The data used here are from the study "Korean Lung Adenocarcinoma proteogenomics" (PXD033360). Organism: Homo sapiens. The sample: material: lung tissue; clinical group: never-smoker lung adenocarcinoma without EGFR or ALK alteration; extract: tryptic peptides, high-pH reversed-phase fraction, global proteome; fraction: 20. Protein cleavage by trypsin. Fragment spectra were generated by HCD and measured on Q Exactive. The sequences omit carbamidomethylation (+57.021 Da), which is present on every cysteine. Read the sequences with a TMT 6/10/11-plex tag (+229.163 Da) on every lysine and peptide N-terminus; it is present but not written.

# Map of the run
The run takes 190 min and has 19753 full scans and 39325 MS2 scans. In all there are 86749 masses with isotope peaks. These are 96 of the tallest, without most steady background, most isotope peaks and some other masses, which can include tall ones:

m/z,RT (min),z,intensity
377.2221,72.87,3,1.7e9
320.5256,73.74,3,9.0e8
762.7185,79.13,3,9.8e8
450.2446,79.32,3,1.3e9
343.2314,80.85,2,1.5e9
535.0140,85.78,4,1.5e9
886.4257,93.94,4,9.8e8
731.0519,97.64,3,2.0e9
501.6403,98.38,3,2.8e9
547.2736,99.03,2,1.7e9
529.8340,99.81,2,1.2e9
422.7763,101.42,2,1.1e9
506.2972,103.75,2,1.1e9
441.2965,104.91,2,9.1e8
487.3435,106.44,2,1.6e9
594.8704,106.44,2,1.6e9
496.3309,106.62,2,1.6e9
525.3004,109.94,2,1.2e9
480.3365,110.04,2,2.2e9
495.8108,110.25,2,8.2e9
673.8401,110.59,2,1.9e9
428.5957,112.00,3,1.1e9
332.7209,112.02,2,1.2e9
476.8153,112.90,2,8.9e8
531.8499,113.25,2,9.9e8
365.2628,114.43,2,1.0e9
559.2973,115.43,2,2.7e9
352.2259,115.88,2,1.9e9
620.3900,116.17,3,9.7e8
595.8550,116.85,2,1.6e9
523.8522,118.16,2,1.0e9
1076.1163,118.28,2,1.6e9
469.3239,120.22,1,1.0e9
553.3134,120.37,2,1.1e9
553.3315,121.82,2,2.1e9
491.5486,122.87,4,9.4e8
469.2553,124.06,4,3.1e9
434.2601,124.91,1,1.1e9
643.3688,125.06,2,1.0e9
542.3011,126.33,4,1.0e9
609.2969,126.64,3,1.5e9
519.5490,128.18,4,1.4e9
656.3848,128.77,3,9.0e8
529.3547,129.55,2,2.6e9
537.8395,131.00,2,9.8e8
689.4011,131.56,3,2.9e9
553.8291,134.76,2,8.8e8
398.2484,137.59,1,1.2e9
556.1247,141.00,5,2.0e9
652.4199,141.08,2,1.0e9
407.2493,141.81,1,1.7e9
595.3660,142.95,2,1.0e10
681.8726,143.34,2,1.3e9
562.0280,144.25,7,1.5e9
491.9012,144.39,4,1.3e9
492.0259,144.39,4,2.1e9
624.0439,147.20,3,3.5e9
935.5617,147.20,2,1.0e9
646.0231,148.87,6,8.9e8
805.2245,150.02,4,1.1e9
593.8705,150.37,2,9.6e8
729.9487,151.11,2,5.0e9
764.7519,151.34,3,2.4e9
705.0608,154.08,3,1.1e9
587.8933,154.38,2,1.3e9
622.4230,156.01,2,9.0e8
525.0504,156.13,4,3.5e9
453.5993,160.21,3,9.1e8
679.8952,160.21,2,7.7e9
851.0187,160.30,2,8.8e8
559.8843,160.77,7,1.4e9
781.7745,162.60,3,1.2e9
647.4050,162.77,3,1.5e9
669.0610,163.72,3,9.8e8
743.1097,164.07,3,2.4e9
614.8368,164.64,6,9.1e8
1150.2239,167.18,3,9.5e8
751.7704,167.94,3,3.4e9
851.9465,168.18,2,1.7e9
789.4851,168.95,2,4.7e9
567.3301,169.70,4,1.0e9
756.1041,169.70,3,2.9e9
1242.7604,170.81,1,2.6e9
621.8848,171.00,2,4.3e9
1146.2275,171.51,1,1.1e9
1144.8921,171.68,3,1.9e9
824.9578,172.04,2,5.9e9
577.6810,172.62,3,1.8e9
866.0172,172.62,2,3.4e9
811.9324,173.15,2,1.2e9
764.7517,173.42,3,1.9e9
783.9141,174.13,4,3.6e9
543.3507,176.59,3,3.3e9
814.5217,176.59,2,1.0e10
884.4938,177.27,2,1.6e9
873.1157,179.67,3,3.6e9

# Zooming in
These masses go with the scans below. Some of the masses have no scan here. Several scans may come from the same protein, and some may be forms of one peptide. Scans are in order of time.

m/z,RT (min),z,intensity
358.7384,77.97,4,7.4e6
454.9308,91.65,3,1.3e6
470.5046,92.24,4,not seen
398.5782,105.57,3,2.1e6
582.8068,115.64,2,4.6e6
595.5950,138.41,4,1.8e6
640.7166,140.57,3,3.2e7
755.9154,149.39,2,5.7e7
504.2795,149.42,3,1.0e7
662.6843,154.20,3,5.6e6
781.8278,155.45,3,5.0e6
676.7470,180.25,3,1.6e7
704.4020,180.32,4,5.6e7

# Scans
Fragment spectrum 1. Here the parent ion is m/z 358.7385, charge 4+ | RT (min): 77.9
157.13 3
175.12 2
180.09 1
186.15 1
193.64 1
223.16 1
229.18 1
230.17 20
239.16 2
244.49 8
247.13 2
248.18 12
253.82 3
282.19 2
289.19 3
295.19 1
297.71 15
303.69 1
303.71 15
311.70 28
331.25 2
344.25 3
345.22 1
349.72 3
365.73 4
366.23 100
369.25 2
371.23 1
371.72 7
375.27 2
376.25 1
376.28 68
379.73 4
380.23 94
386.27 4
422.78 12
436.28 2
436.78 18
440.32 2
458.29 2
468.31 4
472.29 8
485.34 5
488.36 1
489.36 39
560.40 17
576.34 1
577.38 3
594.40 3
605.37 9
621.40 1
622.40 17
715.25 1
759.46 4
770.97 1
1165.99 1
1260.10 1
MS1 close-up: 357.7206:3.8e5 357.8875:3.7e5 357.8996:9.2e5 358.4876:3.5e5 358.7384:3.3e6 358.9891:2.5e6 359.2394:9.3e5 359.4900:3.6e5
What it could be:
1) RVHHLALK	confident, 99%
Protein: Protein GPR107 (GPR107, Q5VW38)
Fragment annotation: 193.64 -> b1 2+, 230.17 -> cleaved tag, 253.82 -> b4 3+, 311.70 -> b3 2+, 371.23 -> b4-H2O 2+, 371.72 -> b4-NH3 2+, 376.28 -> y1, 380.23 -> b4 2+, 386.27 -> b1, 436.78 -> b5 2+, 468.31 -> b2-NH3, 472.29 -> b6 2+, 485.34 -> b2, 489.36 -> y2, 560.40 -> y3, 594.40 -> a3, 605.37 -> b3-NH3, 622.40 -> b3, 759.46 -> b4

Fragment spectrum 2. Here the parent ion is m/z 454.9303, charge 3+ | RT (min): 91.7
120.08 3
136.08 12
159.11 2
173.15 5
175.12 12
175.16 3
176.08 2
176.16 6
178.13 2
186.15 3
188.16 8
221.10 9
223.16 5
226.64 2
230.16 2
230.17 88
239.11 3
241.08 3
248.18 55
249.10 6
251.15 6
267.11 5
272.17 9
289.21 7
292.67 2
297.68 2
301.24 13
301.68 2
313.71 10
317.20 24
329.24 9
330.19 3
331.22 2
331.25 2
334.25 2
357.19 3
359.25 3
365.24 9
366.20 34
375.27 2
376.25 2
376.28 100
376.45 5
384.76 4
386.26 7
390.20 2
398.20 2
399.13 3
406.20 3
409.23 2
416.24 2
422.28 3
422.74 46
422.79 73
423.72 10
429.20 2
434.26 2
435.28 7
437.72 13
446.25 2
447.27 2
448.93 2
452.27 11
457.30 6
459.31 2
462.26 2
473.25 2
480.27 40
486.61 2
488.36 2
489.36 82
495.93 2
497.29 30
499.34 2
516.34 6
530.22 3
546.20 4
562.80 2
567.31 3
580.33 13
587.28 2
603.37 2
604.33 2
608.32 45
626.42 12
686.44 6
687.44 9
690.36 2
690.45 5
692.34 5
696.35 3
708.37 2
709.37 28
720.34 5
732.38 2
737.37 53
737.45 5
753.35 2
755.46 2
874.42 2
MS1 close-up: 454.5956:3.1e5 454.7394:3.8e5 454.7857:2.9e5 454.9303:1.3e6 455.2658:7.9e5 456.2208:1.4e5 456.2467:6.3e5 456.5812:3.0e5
What it could be:
1) SYQEHLK	confident, 99%
Protein: Guanylate-binding protein 1 (GBP1, P32455)
Fragment annotation: 136.08 -> Imm-Y, 223.16 -> internal HL-CO, 230.17 -> cleaved tag, 239.11 -> internal EH-CO, 249.10 -> internal EH-H2O, 251.15 -> internal HL, 267.11 -> internal EH, 289.21 -> a1, 313.71 -> y3 2+, 317.20 -> b1, 359.25 -> y1-NH3, 376.28 -> y1, 429.20 -> b5-NH3 2+, 437.72 -> b5 2+, 448.93 -> precursor-H2O 3+, 452.27 -> a2, 462.26 -> b2-H2O, 480.27 -> b2, 489.36 -> y2, 580.33 -> a3, 608.32 -> b3, 626.42 -> y3, 709.37 -> a4, 720.34 -> b4-NH3, 737.37 -> b4, 737.45 -> y4-H2O, 755.46 -> y4, 874.42 -> b5

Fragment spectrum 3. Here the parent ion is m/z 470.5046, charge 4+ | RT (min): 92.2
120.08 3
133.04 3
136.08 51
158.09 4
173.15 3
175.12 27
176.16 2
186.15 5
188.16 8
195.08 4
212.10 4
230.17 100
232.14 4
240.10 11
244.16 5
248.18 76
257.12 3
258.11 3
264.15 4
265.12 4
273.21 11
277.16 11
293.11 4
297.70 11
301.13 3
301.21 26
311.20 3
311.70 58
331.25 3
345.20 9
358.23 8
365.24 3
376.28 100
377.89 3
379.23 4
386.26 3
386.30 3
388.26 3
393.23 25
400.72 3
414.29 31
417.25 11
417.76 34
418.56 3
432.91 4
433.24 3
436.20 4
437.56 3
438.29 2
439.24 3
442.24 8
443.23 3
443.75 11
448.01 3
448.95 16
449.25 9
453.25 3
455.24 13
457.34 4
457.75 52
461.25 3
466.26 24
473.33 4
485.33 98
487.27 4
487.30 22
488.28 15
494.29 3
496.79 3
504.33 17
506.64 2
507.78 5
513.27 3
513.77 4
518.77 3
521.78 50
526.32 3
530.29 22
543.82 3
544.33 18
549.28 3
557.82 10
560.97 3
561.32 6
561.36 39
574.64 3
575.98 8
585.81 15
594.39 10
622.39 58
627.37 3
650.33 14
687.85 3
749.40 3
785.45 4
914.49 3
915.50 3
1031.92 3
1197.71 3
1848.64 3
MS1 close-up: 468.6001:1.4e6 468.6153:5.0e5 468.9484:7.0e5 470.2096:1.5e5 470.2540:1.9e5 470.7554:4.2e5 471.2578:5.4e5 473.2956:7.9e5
What it could be:
1) AIAHYEQQM[Oxidation]GQK at M+1	confident, 99%
Protein: Guanylate-binding protein 1 (GBP1, P32455) (or a close relative)
Fragment annotation: 136.08 -> Imm-Y, 230.17 -> cleaved tag, 240.10 -> internal EQ-H2O, 244.16 -> y2-NH3 2+, 257.12 -> internal QQ, 258.11 -> internal EQ, 265.12 -> internal YE-CO, 273.21 -> a1, 293.11 -> internal YE, 301.13 -> internal HY, 301.21 -> b1, 311.70 -> b4 2+, 376.28 -> y1, 386.30 -> a2, 393.23 -> b5 2+, 414.29 -> b2, 457.34 -> a3, 457.75 -> b6 2+, 485.33 -> b3, 487.30 -> y2-NH3, 504.33 -> y2, 513.27 -> b7-NH3 2+, 513.77 -> b7-NH3 2+ M+1, 521.78 -> b7 2+, 544.33 -> y3-NH3, 561.36 -> y3, 585.81 -> b8 2+, 594.39 -> a4, 622.39 -> b4, 785.45 -> b5, 914.49 -> b6, 915.50 -> b6 M+1

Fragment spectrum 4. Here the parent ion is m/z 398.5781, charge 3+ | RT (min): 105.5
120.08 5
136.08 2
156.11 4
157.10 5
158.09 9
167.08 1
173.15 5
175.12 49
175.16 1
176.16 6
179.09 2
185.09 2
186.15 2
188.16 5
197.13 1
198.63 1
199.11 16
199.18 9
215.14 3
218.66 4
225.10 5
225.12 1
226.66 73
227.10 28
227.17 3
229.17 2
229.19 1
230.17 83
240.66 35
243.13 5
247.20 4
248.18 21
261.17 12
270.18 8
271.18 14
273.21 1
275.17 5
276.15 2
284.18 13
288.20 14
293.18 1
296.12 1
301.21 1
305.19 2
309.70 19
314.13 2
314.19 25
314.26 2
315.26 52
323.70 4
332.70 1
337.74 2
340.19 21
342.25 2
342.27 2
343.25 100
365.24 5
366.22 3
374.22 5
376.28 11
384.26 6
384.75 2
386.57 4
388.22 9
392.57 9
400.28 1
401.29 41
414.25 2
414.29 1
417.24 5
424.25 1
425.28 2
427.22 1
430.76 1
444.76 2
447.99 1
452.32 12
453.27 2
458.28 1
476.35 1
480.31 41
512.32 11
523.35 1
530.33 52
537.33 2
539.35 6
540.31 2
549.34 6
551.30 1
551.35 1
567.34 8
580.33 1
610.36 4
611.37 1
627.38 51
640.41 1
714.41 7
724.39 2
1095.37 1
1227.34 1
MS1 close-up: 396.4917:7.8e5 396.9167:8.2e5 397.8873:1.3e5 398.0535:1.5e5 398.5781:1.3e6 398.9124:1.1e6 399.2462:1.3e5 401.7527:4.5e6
What it could be:
1) IHSPELIR	confident, 99%
Protein: Importin-7 (IPO7, O95373)
Fragment annotation: 157.10 -> internal SP-CO, 158.09 -> y1-NH3, 167.08 -> internal SP-H2O, 175.12 -> y1, 185.09 -> internal SP, 199.11 -> internal PE-CO, 199.18 -> internal LI-CO, 215.14 -> internal EL-CO, 225.10 -> internal HS, 225.12 -> internal EL-H2O, 227.10 -> internal PE, 227.17 -> internal LI, 230.17 -> cleaved tag, 240.66 -> b2 2+, 243.13 -> internal EL, 271.18 -> y2-NH3, 275.17 -> b3-H2O 2+, 284.18 -> b3 2+, 288.20 -> y2, 296.12 -> internal SPE-H2O, 305.19 -> y5-H2O 2+, 314.13 -> internal SPE, 314.19 -> y5 2+, 315.26 -> a1, 323.70 -> b4-H2O 2+, 332.70 -> b4 2+, 340.19 -> internal PEL, 343.25 -> b1, 384.26 -> y3-NH3, 388.22 -> b5-H2O 2+, 392.57 -> precursor-H2O 3+, 401.29 -> y3, 417.24 -> y7-H2O 2+, 427.22 -> internal SPEL, 444.76 -> b6-H2O 2+, 452.32 -> a2, 453.27 -> internal PELI, 480.31 -> b2, 512.32 -> y4-H2O, 530.33 -> y4, 539.35 -> a3, 549.34 -> b3-H2O, 567.34 -> b3, 610.36 -> y5-NH3, 627.38 -> y5, 714.41 -> y6

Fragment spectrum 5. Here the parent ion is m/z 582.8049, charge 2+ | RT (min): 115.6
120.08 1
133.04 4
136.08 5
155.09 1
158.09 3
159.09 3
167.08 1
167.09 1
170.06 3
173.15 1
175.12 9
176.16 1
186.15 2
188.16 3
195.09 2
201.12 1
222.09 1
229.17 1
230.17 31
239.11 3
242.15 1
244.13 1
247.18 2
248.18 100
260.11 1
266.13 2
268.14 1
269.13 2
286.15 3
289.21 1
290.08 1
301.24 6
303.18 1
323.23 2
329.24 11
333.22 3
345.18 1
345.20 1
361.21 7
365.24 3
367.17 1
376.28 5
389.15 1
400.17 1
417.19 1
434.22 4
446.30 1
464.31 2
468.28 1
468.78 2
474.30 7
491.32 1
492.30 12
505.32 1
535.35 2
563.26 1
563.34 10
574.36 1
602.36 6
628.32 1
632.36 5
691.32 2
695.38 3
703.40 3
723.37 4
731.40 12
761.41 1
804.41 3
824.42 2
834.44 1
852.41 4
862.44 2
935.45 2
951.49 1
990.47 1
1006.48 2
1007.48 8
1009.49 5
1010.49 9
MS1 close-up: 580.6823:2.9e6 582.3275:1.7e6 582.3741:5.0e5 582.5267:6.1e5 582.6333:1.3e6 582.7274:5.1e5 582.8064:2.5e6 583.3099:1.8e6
What it could be:
1) MLQEMQR	confident, 99%
Protein: Guanylate-binding protein 1 (GBP1, P32455)
Fragment annotation: 158.09 -> y1-NH3, 175.12 -> y1, 230.17 -> cleaved tag, 286.15 -> y2-NH3, 303.18 -> y2, 333.22 -> a1, 361.21 -> b1, 417.19 -> y3-NH3, 434.22 -> y3, 446.30 -> a2, 474.30 -> b2, 563.26 -> y4, 574.36 -> a3, 602.36 -> b3, 691.32 -> y5, 703.40 -> a4, 731.40 -> b4, 804.41 -> y6, 834.44 -> a5, 862.44 -> b5

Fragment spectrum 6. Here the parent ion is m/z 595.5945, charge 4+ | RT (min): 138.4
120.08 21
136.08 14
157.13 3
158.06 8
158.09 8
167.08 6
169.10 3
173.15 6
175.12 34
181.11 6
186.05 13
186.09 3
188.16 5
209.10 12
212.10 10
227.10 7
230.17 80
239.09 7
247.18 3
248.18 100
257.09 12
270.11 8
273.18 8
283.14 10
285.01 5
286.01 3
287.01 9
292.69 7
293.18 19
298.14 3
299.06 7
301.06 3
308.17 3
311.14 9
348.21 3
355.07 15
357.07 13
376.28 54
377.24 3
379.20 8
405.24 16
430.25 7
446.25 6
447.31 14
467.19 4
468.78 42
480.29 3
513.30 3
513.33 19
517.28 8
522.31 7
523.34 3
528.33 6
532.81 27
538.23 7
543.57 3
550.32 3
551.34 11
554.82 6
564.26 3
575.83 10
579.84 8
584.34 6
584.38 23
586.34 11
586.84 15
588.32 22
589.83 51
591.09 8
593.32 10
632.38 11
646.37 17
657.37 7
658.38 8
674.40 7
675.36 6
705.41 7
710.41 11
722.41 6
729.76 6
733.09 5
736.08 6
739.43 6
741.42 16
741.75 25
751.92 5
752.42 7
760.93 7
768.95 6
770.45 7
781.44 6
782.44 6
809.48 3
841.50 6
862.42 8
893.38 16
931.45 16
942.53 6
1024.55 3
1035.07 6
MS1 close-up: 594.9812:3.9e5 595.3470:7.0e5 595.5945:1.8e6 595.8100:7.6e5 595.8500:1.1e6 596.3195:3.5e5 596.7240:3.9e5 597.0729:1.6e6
What it could be:
1) FKSDQNLQTALELTRR at M+1	confident, 99%
Protein: Importin-7 (IPO7, O95373)
Fragment annotation: 120.08 -> Imm-F, 158.09 -> y1-NH3, 175.12 -> y1, 230.17 -> cleaved tag, 273.18 -> y4 2+, 377.24 -> b1, 468.78 -> b4 2+, 480.29 -> y8 2+, 528.33 -> y4-NH3, 532.81 -> b5 2+, 589.83 -> b6 2+, 591.09 -> precursor-NH3 4+, 646.37 -> b7 2+, 657.37 -> y5-NH3, 658.38 -> y5-NH3 M+1, 674.40 -> y5, 710.41 -> b8 2+, 751.92 -> b9-H2O 2+, 752.42 -> b9-NH3 2+, 760.93 -> b9 2+, 770.45 -> y6-NH3, 841.50 -> y7-NH3, 942.53 -> y8-NH3

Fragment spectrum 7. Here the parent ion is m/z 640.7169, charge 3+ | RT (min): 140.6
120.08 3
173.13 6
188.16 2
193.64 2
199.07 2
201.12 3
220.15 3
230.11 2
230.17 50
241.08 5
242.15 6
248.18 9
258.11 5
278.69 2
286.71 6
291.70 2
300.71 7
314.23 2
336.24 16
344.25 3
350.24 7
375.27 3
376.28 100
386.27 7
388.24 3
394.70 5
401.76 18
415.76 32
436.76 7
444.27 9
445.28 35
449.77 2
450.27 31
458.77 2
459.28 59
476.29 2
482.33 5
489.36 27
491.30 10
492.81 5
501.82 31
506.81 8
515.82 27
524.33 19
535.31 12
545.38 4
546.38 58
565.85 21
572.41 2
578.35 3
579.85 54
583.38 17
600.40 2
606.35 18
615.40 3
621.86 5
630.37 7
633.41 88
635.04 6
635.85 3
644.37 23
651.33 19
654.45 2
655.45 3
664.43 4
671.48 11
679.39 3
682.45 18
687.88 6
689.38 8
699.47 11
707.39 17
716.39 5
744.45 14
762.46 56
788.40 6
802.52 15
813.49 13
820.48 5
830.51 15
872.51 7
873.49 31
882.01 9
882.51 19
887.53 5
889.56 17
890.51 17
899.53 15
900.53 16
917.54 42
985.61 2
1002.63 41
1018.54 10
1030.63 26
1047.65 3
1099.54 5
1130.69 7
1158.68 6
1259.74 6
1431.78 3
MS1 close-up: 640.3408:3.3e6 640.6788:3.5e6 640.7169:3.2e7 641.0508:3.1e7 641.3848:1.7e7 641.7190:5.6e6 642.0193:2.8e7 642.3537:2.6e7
What it could be:
1) RLTVMSLQESGLK	confident, 99%
Protein: Filamin-B (FLNB, O75369)
Fragment annotation: 173.13 -> internal TV-CO, 193.64 -> b1 2+, 201.12 -> internal TV, 230.11 -> internal QE-CO, 230.17 -> cleaved tag, 242.15 -> internal LQ, 258.11 -> internal QE, 291.70 -> b3-H2O 2+, 300.71 -> b3 2+, 350.24 -> b4 2+, 376.28 -> y1, 386.27 -> b1, 415.76 -> b5 2+, 436.76 -> y6-H2O 2+, 450.27 -> b6-H2O 2+, 459.28 -> b6 2+, 482.33 -> b2-NH3, 489.36 -> y2, 506.81 -> b7-H2O 2+, 515.82 -> b7 2+, 546.38 -> y3, 572.41 -> a3, 579.85 -> b8 2+, 583.38 -> b3-NH3, 600.40 -> b3, 615.40 -> y4-H2O, 633.41 -> y4, 635.04 -> precursor-NH3 3+, 635.85 -> b9-NH3 2+, 644.37 -> b9 2+, 671.48 -> a4, 682.45 -> b4-NH3, 687.88 -> b10 2+, 699.47 -> b4, 707.39 -> b11-H2O 2+, 716.39 -> b11 2+, 744.45 -> y5-H2O, 762.46 -> y5, 802.52 -> a5, 813.49 -> b5-NH3, 830.51 -> b5, 872.51 -> y6-H2O, 873.49 -> y6-NH3, 890.51 -> y6, 899.53 -> b6-H2O, 900.53 -> b6-NH3, 917.54 -> b6, 1002.63 -> a7, 1030.63 -> b7, 1130.69 -> a8, 1158.68 -> b8, 1431.78 -> b11

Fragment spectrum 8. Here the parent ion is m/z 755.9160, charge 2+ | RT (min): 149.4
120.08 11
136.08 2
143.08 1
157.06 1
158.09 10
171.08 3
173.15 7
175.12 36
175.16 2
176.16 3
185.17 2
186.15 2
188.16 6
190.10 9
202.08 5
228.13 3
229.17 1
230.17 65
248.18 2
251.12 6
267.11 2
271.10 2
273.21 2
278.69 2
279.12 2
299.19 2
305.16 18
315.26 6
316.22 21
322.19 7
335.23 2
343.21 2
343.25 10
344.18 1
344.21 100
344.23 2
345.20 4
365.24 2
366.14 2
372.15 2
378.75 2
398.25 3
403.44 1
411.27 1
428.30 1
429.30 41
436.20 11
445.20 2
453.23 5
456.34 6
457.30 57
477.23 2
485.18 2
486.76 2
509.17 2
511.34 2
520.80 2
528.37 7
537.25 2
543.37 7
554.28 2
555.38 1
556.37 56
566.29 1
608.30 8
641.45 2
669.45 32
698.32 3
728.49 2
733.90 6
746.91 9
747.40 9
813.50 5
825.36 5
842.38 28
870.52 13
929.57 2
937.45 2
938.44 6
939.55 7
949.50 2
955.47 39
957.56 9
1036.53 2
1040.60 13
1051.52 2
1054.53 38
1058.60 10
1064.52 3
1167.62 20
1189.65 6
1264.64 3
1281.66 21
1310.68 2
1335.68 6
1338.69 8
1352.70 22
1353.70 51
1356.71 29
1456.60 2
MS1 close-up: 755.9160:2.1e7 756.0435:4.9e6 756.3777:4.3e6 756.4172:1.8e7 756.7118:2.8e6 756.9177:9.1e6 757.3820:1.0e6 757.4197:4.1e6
What it could be:
1) NIVLSGGSTMFR	confident, 99%
Protein: Actin-related protein 3 (ACTR3, P61158)
Fragment annotation: 120.08 -> Imm-F, 158.09 -> y1-NH3, 175.12 -> y1, 202.08 -> internal SGG, 230.17 -> cleaved tag, 251.12 -> internal MF-CO, 279.12 -> internal MF, 305.16 -> y2-NH3, 316.22 -> a1, 322.19 -> y2, 344.21 -> b1, 429.30 -> a2, 436.20 -> y3-NH3, 453.23 -> y3, 457.30 -> b2, 528.37 -> a3, 537.25 -> y4-NH3, 554.28 -> y4, 556.37 -> b3, 641.45 -> a4, 669.45 -> b4, 698.32 -> y6, 746.91 -> precursor-H2O 2+, 747.40 -> precursor-NH3 2+, 813.50 -> b6, 825.36 -> y8-NH3, 842.38 -> y8, 870.52 -> b7, 929.57 -> a8, 937.45 -> y9-H2O, 938.44 -> y9-NH3, 939.55 -> b8-H2O, 955.47 -> y9, 957.56 -> b8, 1036.53 -> y10-H2O, 1040.60 -> b9-H2O, 1054.53 -> y10, 1058.60 -> b9, 1167.62 -> y11, 1189.65 -> b10

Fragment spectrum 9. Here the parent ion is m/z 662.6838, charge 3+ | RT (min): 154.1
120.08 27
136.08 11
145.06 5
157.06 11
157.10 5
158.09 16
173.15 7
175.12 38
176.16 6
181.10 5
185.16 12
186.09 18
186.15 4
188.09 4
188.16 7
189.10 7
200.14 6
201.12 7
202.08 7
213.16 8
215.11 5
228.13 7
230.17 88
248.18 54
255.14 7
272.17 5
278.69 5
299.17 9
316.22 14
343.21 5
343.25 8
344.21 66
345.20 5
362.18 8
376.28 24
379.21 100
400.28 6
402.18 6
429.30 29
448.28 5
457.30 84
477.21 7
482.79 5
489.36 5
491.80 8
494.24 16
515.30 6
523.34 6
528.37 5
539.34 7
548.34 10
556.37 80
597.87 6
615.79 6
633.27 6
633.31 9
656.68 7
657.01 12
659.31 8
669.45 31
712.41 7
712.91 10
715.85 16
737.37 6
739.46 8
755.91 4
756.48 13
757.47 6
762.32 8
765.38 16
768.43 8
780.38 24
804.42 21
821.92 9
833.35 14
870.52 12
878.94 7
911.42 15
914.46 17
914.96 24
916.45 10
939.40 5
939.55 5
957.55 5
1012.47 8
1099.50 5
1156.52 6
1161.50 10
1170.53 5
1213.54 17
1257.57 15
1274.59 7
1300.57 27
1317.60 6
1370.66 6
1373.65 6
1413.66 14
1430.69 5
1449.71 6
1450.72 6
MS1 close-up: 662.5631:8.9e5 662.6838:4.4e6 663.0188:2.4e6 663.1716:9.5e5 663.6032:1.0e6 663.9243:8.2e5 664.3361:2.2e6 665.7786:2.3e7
Compared with scan 8, this peptide measures about 475.21 Da heavier. Recurring here: scan 8's b1, b2, b3, b4, b7, b8 and y1. Moved by the same mass: scan 8's y8 to 1317.60 (y12 here), y9 to 1430.69 (y13 here).
What it could be:
1) NIVLSGGSTMFRDFGR	confident, 99%
Protein: Actin-related protein 3 (ACTR3, P61158)
Fragment annotation: 120.08 -> Imm-F, 145.06 -> internal SG, 158.09 -> y1-NH3, 175.12 -> y1, 185.16 -> internal IV-CO, 201.12 -> internal LS, 202.08 -> internal SGG, 213.16 -> internal IV, 215.11 -> y2-NH3, 230.17 -> cleaved tag, 316.22 -> a1, 344.21 -> b1, 362.18 -> y3-NH3, 379.21 -> y3, 429.30 -> a2, 457.30 -> b2, 477.21 -> y4-NH3, 494.24 -> y4, 528.37 -> a3, 539.34 -> b3-NH3, 556.37 -> b3, 615.79 -> y11 2+, 633.31 -> y5-NH3, 656.68 -> precursor-H2O 3+, 657.01 -> precursor-NH3 3+, 659.31 -> y12 2+, 669.45 -> b4, 715.85 -> y13 2+, 739.46 -> b5-NH3, 756.48 -> b5, 765.38 -> y14 2+, 780.38 -> y6-NH3, 804.42 -> b13 2+, 821.92 -> y15 2+, 870.52 -> b7, 911.42 -> y7-NH3, 939.55 -> b8-H2O, 957.55 -> b8, 1012.47 -> y8-NH3, 1099.50 -> y9-NH3, 1156.52 -> y10-NH3, 1213.54 -> y11-NH3, 1300.57 -> y12-NH3, 1317.60 -> y12, 1413.66 -> y13-NH3, 1430.69 -> y13

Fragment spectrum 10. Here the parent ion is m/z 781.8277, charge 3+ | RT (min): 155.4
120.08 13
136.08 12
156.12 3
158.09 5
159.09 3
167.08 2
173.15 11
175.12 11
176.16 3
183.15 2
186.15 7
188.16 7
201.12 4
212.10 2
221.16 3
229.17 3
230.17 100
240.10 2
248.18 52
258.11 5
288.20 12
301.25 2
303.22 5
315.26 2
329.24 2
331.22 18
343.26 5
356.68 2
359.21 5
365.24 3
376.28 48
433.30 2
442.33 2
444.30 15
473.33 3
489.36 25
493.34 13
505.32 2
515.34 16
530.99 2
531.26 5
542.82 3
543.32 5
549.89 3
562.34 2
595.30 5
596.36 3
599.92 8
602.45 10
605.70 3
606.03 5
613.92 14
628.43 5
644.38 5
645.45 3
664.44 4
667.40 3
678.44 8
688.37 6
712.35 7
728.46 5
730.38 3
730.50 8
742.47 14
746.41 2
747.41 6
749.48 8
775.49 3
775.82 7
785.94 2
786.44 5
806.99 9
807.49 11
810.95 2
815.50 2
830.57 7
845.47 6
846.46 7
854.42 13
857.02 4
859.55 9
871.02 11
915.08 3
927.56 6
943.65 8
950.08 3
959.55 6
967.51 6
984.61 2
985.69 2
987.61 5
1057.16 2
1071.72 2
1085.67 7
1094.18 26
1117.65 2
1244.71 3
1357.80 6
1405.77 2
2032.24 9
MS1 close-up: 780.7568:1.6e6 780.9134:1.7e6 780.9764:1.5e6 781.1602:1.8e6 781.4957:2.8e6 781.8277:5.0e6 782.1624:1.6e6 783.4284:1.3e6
What it could be:
1) TLALKLQEQEQLLK at M+1	confident, 99%
Protein: Guanylate-binding protein 1 (GBP1, P32455)
Fragment annotation: 230.17 -> cleaved tag, 303.22 -> a1, 331.22 -> b1, 376.28 -> y1, 444.30 -> b2, 489.36 -> y2, 493.34 -> b5 2+, 515.34 -> b3, 549.89 -> b6 2+, 602.45 -> y3, 613.92 -> b7 2+, 628.43 -> b4, 678.44 -> b8 2+, 730.50 -> y4, 742.47 -> b9 2+, 775.49 -> precursor-H2O 3+, 775.82 -> precursor-NH3 3+, 806.99 -> b10 2+, 807.49 -> b10 2+ M+1, 859.55 -> y5, 871.02 -> b11 2+, 927.56 -> b12 2+, 950.08 -> y12 2+, 985.69 -> b5, 987.61 -> y6, 1244.71 -> y8, 1357.80 -> y9

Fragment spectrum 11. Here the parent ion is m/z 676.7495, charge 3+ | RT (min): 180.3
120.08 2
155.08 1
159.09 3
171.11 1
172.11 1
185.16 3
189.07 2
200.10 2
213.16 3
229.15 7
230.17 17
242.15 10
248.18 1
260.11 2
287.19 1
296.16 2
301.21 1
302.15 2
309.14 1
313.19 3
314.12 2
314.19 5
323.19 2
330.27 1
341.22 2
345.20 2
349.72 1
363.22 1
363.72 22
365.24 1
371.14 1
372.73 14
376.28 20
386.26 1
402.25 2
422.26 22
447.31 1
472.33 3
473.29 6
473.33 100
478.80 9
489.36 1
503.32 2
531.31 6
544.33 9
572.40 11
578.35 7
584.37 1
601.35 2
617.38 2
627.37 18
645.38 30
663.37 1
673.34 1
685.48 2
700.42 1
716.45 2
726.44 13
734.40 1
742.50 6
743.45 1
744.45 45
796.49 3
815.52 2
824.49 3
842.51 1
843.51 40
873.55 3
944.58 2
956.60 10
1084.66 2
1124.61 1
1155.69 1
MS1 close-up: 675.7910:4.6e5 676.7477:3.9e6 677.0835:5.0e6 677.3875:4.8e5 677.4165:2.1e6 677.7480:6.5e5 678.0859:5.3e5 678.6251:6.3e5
What it could be:
1) ATAATVVLQAMGLVPK	confident, 99%
Protein: Isoform A of Protein SON (SON, P18583-2)
Fragment annotation: 171.11 -> internal GL, 172.11 -> internal QA-CO, 185.16 -> internal VL-CO, 189.07 -> internal MG, 200.10 -> internal QA, 213.16 -> internal VL, 230.17 -> cleaved tag, 242.15 -> internal LQ, 260.11 -> internal AMG, 301.21 -> b1, 302.15 -> internal MGL, 313.19 -> internal LQA, 341.22 -> internal VLQ, 376.28 -> y1, 402.25 -> b2, 473.29 -> b3, 473.33 -> y2, 544.33 -> b4, 572.40 -> y3, 617.38 -> a5, 627.37 -> b5-H2O, 645.38 -> b5, 685.48 -> y4, 716.45 -> a6, 726.44 -> b6-H2O, 742.50 -> y5, 744.45 -> b6, 815.52 -> a7, 843.51 -> b7, 873.55 -> y6, 944.58 -> y7, 956.60 -> b8, 1084.66 -> b9, 1155.69 -> b10

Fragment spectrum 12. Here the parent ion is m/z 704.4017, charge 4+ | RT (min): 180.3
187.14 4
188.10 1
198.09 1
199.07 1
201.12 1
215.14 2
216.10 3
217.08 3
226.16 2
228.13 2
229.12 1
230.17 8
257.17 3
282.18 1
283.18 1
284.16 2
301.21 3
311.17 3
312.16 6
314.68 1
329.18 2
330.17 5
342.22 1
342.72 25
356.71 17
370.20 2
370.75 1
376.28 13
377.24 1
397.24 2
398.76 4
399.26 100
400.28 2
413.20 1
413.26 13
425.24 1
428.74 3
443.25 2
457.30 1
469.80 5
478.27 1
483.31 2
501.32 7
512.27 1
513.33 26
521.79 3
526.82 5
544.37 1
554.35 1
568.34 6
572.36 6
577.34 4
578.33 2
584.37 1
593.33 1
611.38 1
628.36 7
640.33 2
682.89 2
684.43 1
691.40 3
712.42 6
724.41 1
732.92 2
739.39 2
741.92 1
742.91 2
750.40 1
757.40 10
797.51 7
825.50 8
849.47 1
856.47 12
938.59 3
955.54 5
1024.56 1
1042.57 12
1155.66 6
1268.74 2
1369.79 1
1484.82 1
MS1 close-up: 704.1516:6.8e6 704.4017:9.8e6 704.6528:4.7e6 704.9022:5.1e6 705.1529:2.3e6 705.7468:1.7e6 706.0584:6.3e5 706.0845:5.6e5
What it could be:
1) AVTAM[Oxidation]GILNTIDTLLSVVEDHK	fairly confident, 90%
Protein: Importin-7 (IPO7, O95373)
Fragment annotation: 230.17 -> cleaved tag, 257.17 -> y2 2+, 301.21 -> b1, 311.17 -> internal LNT-H2O, 312.16 -> internal TID-H2O, 314.68 -> y3 2+, 329.18 -> internal LNT, 330.17 -> internal TID, 370.20 -> y4-H2O 2+, 376.28 -> y1, 399.26 -> internal LSVV, 400.28 -> b2, 428.74 -> y5 2+, 443.25 -> internal IDTL, 478.27 -> y6 2+, 483.31 -> b3-H2O, 501.32 -> b3, 513.33 -> y2, 521.79 -> y7 2+, 544.37 -> a4, 554.35 -> b4-H2O, 572.36 -> b4, 578.33 -> y8 2+, 628.36 -> y3, 712.42 -> b6-CH4SO, 739.39 -> y4-H2O, 742.91 -> y11 2+, 757.40 -> y4, 825.50 -> b7-CH4SO, 856.47 -> y5, 938.59 -> b8-CH4SO, 955.54 -> y6, 1024.56 -> y7-H2O, 1042.57 -> y7, 1155.66 -> y8, 1268.74 -> y9, 1369.79 -> y10, 1484.82 -> y11

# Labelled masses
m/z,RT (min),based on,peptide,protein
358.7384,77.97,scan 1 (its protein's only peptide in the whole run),RVHHLALK,GPR107 (rests on one peptide)
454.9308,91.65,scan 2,SYQEHLK,GBP1
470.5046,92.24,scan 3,AIAHYEQQM[Oxidation]GQK at M+1,GBP1 (or a close relative)
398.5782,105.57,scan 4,IHSPELIR,IPO7
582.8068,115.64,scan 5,MLQEMQR,GBP1
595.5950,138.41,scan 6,FKSDQNLQTALELTRR at M+1,IPO7
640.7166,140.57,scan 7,RLTVMSLQESGLK,FLNB
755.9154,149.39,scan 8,NIVLSGGSTMFR,ACTR3
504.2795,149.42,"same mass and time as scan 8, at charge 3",NIVLSGGSTMFR,ACTR3
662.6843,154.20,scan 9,NIVLSGGSTMFRDFGR,ACTR3
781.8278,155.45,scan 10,TLALKLQEQEQLLK at M+1,GBP1
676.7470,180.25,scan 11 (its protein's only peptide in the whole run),ATAATVVLQAMGLVPK,SON (rests on one peptide)
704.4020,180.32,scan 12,AVTAM[Oxidation]GILNTIDTLLSVVEDHK,IPO7

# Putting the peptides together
- Scans 2, 3, 5 and 10: 4 peptides of Guanylate-binding protein 1 (GBP1, P32455). These scans cover residues 331-342, 505-511, 523-529 and 549-562 of its 592 residues. 1 of the peptides could also come from a close relative.
- Scans 4, 6 and 12: 3 peptides of Importin-7 (IPO7, O95373). These scans cover residues 100-107, 488-503 and 605-626 of its 1038 residues.
- Scans 8 and 9: 2 peptides of Actin-related protein 3 (ACTR3, P61158). These scans cover residues 318-333 of its 418 residues.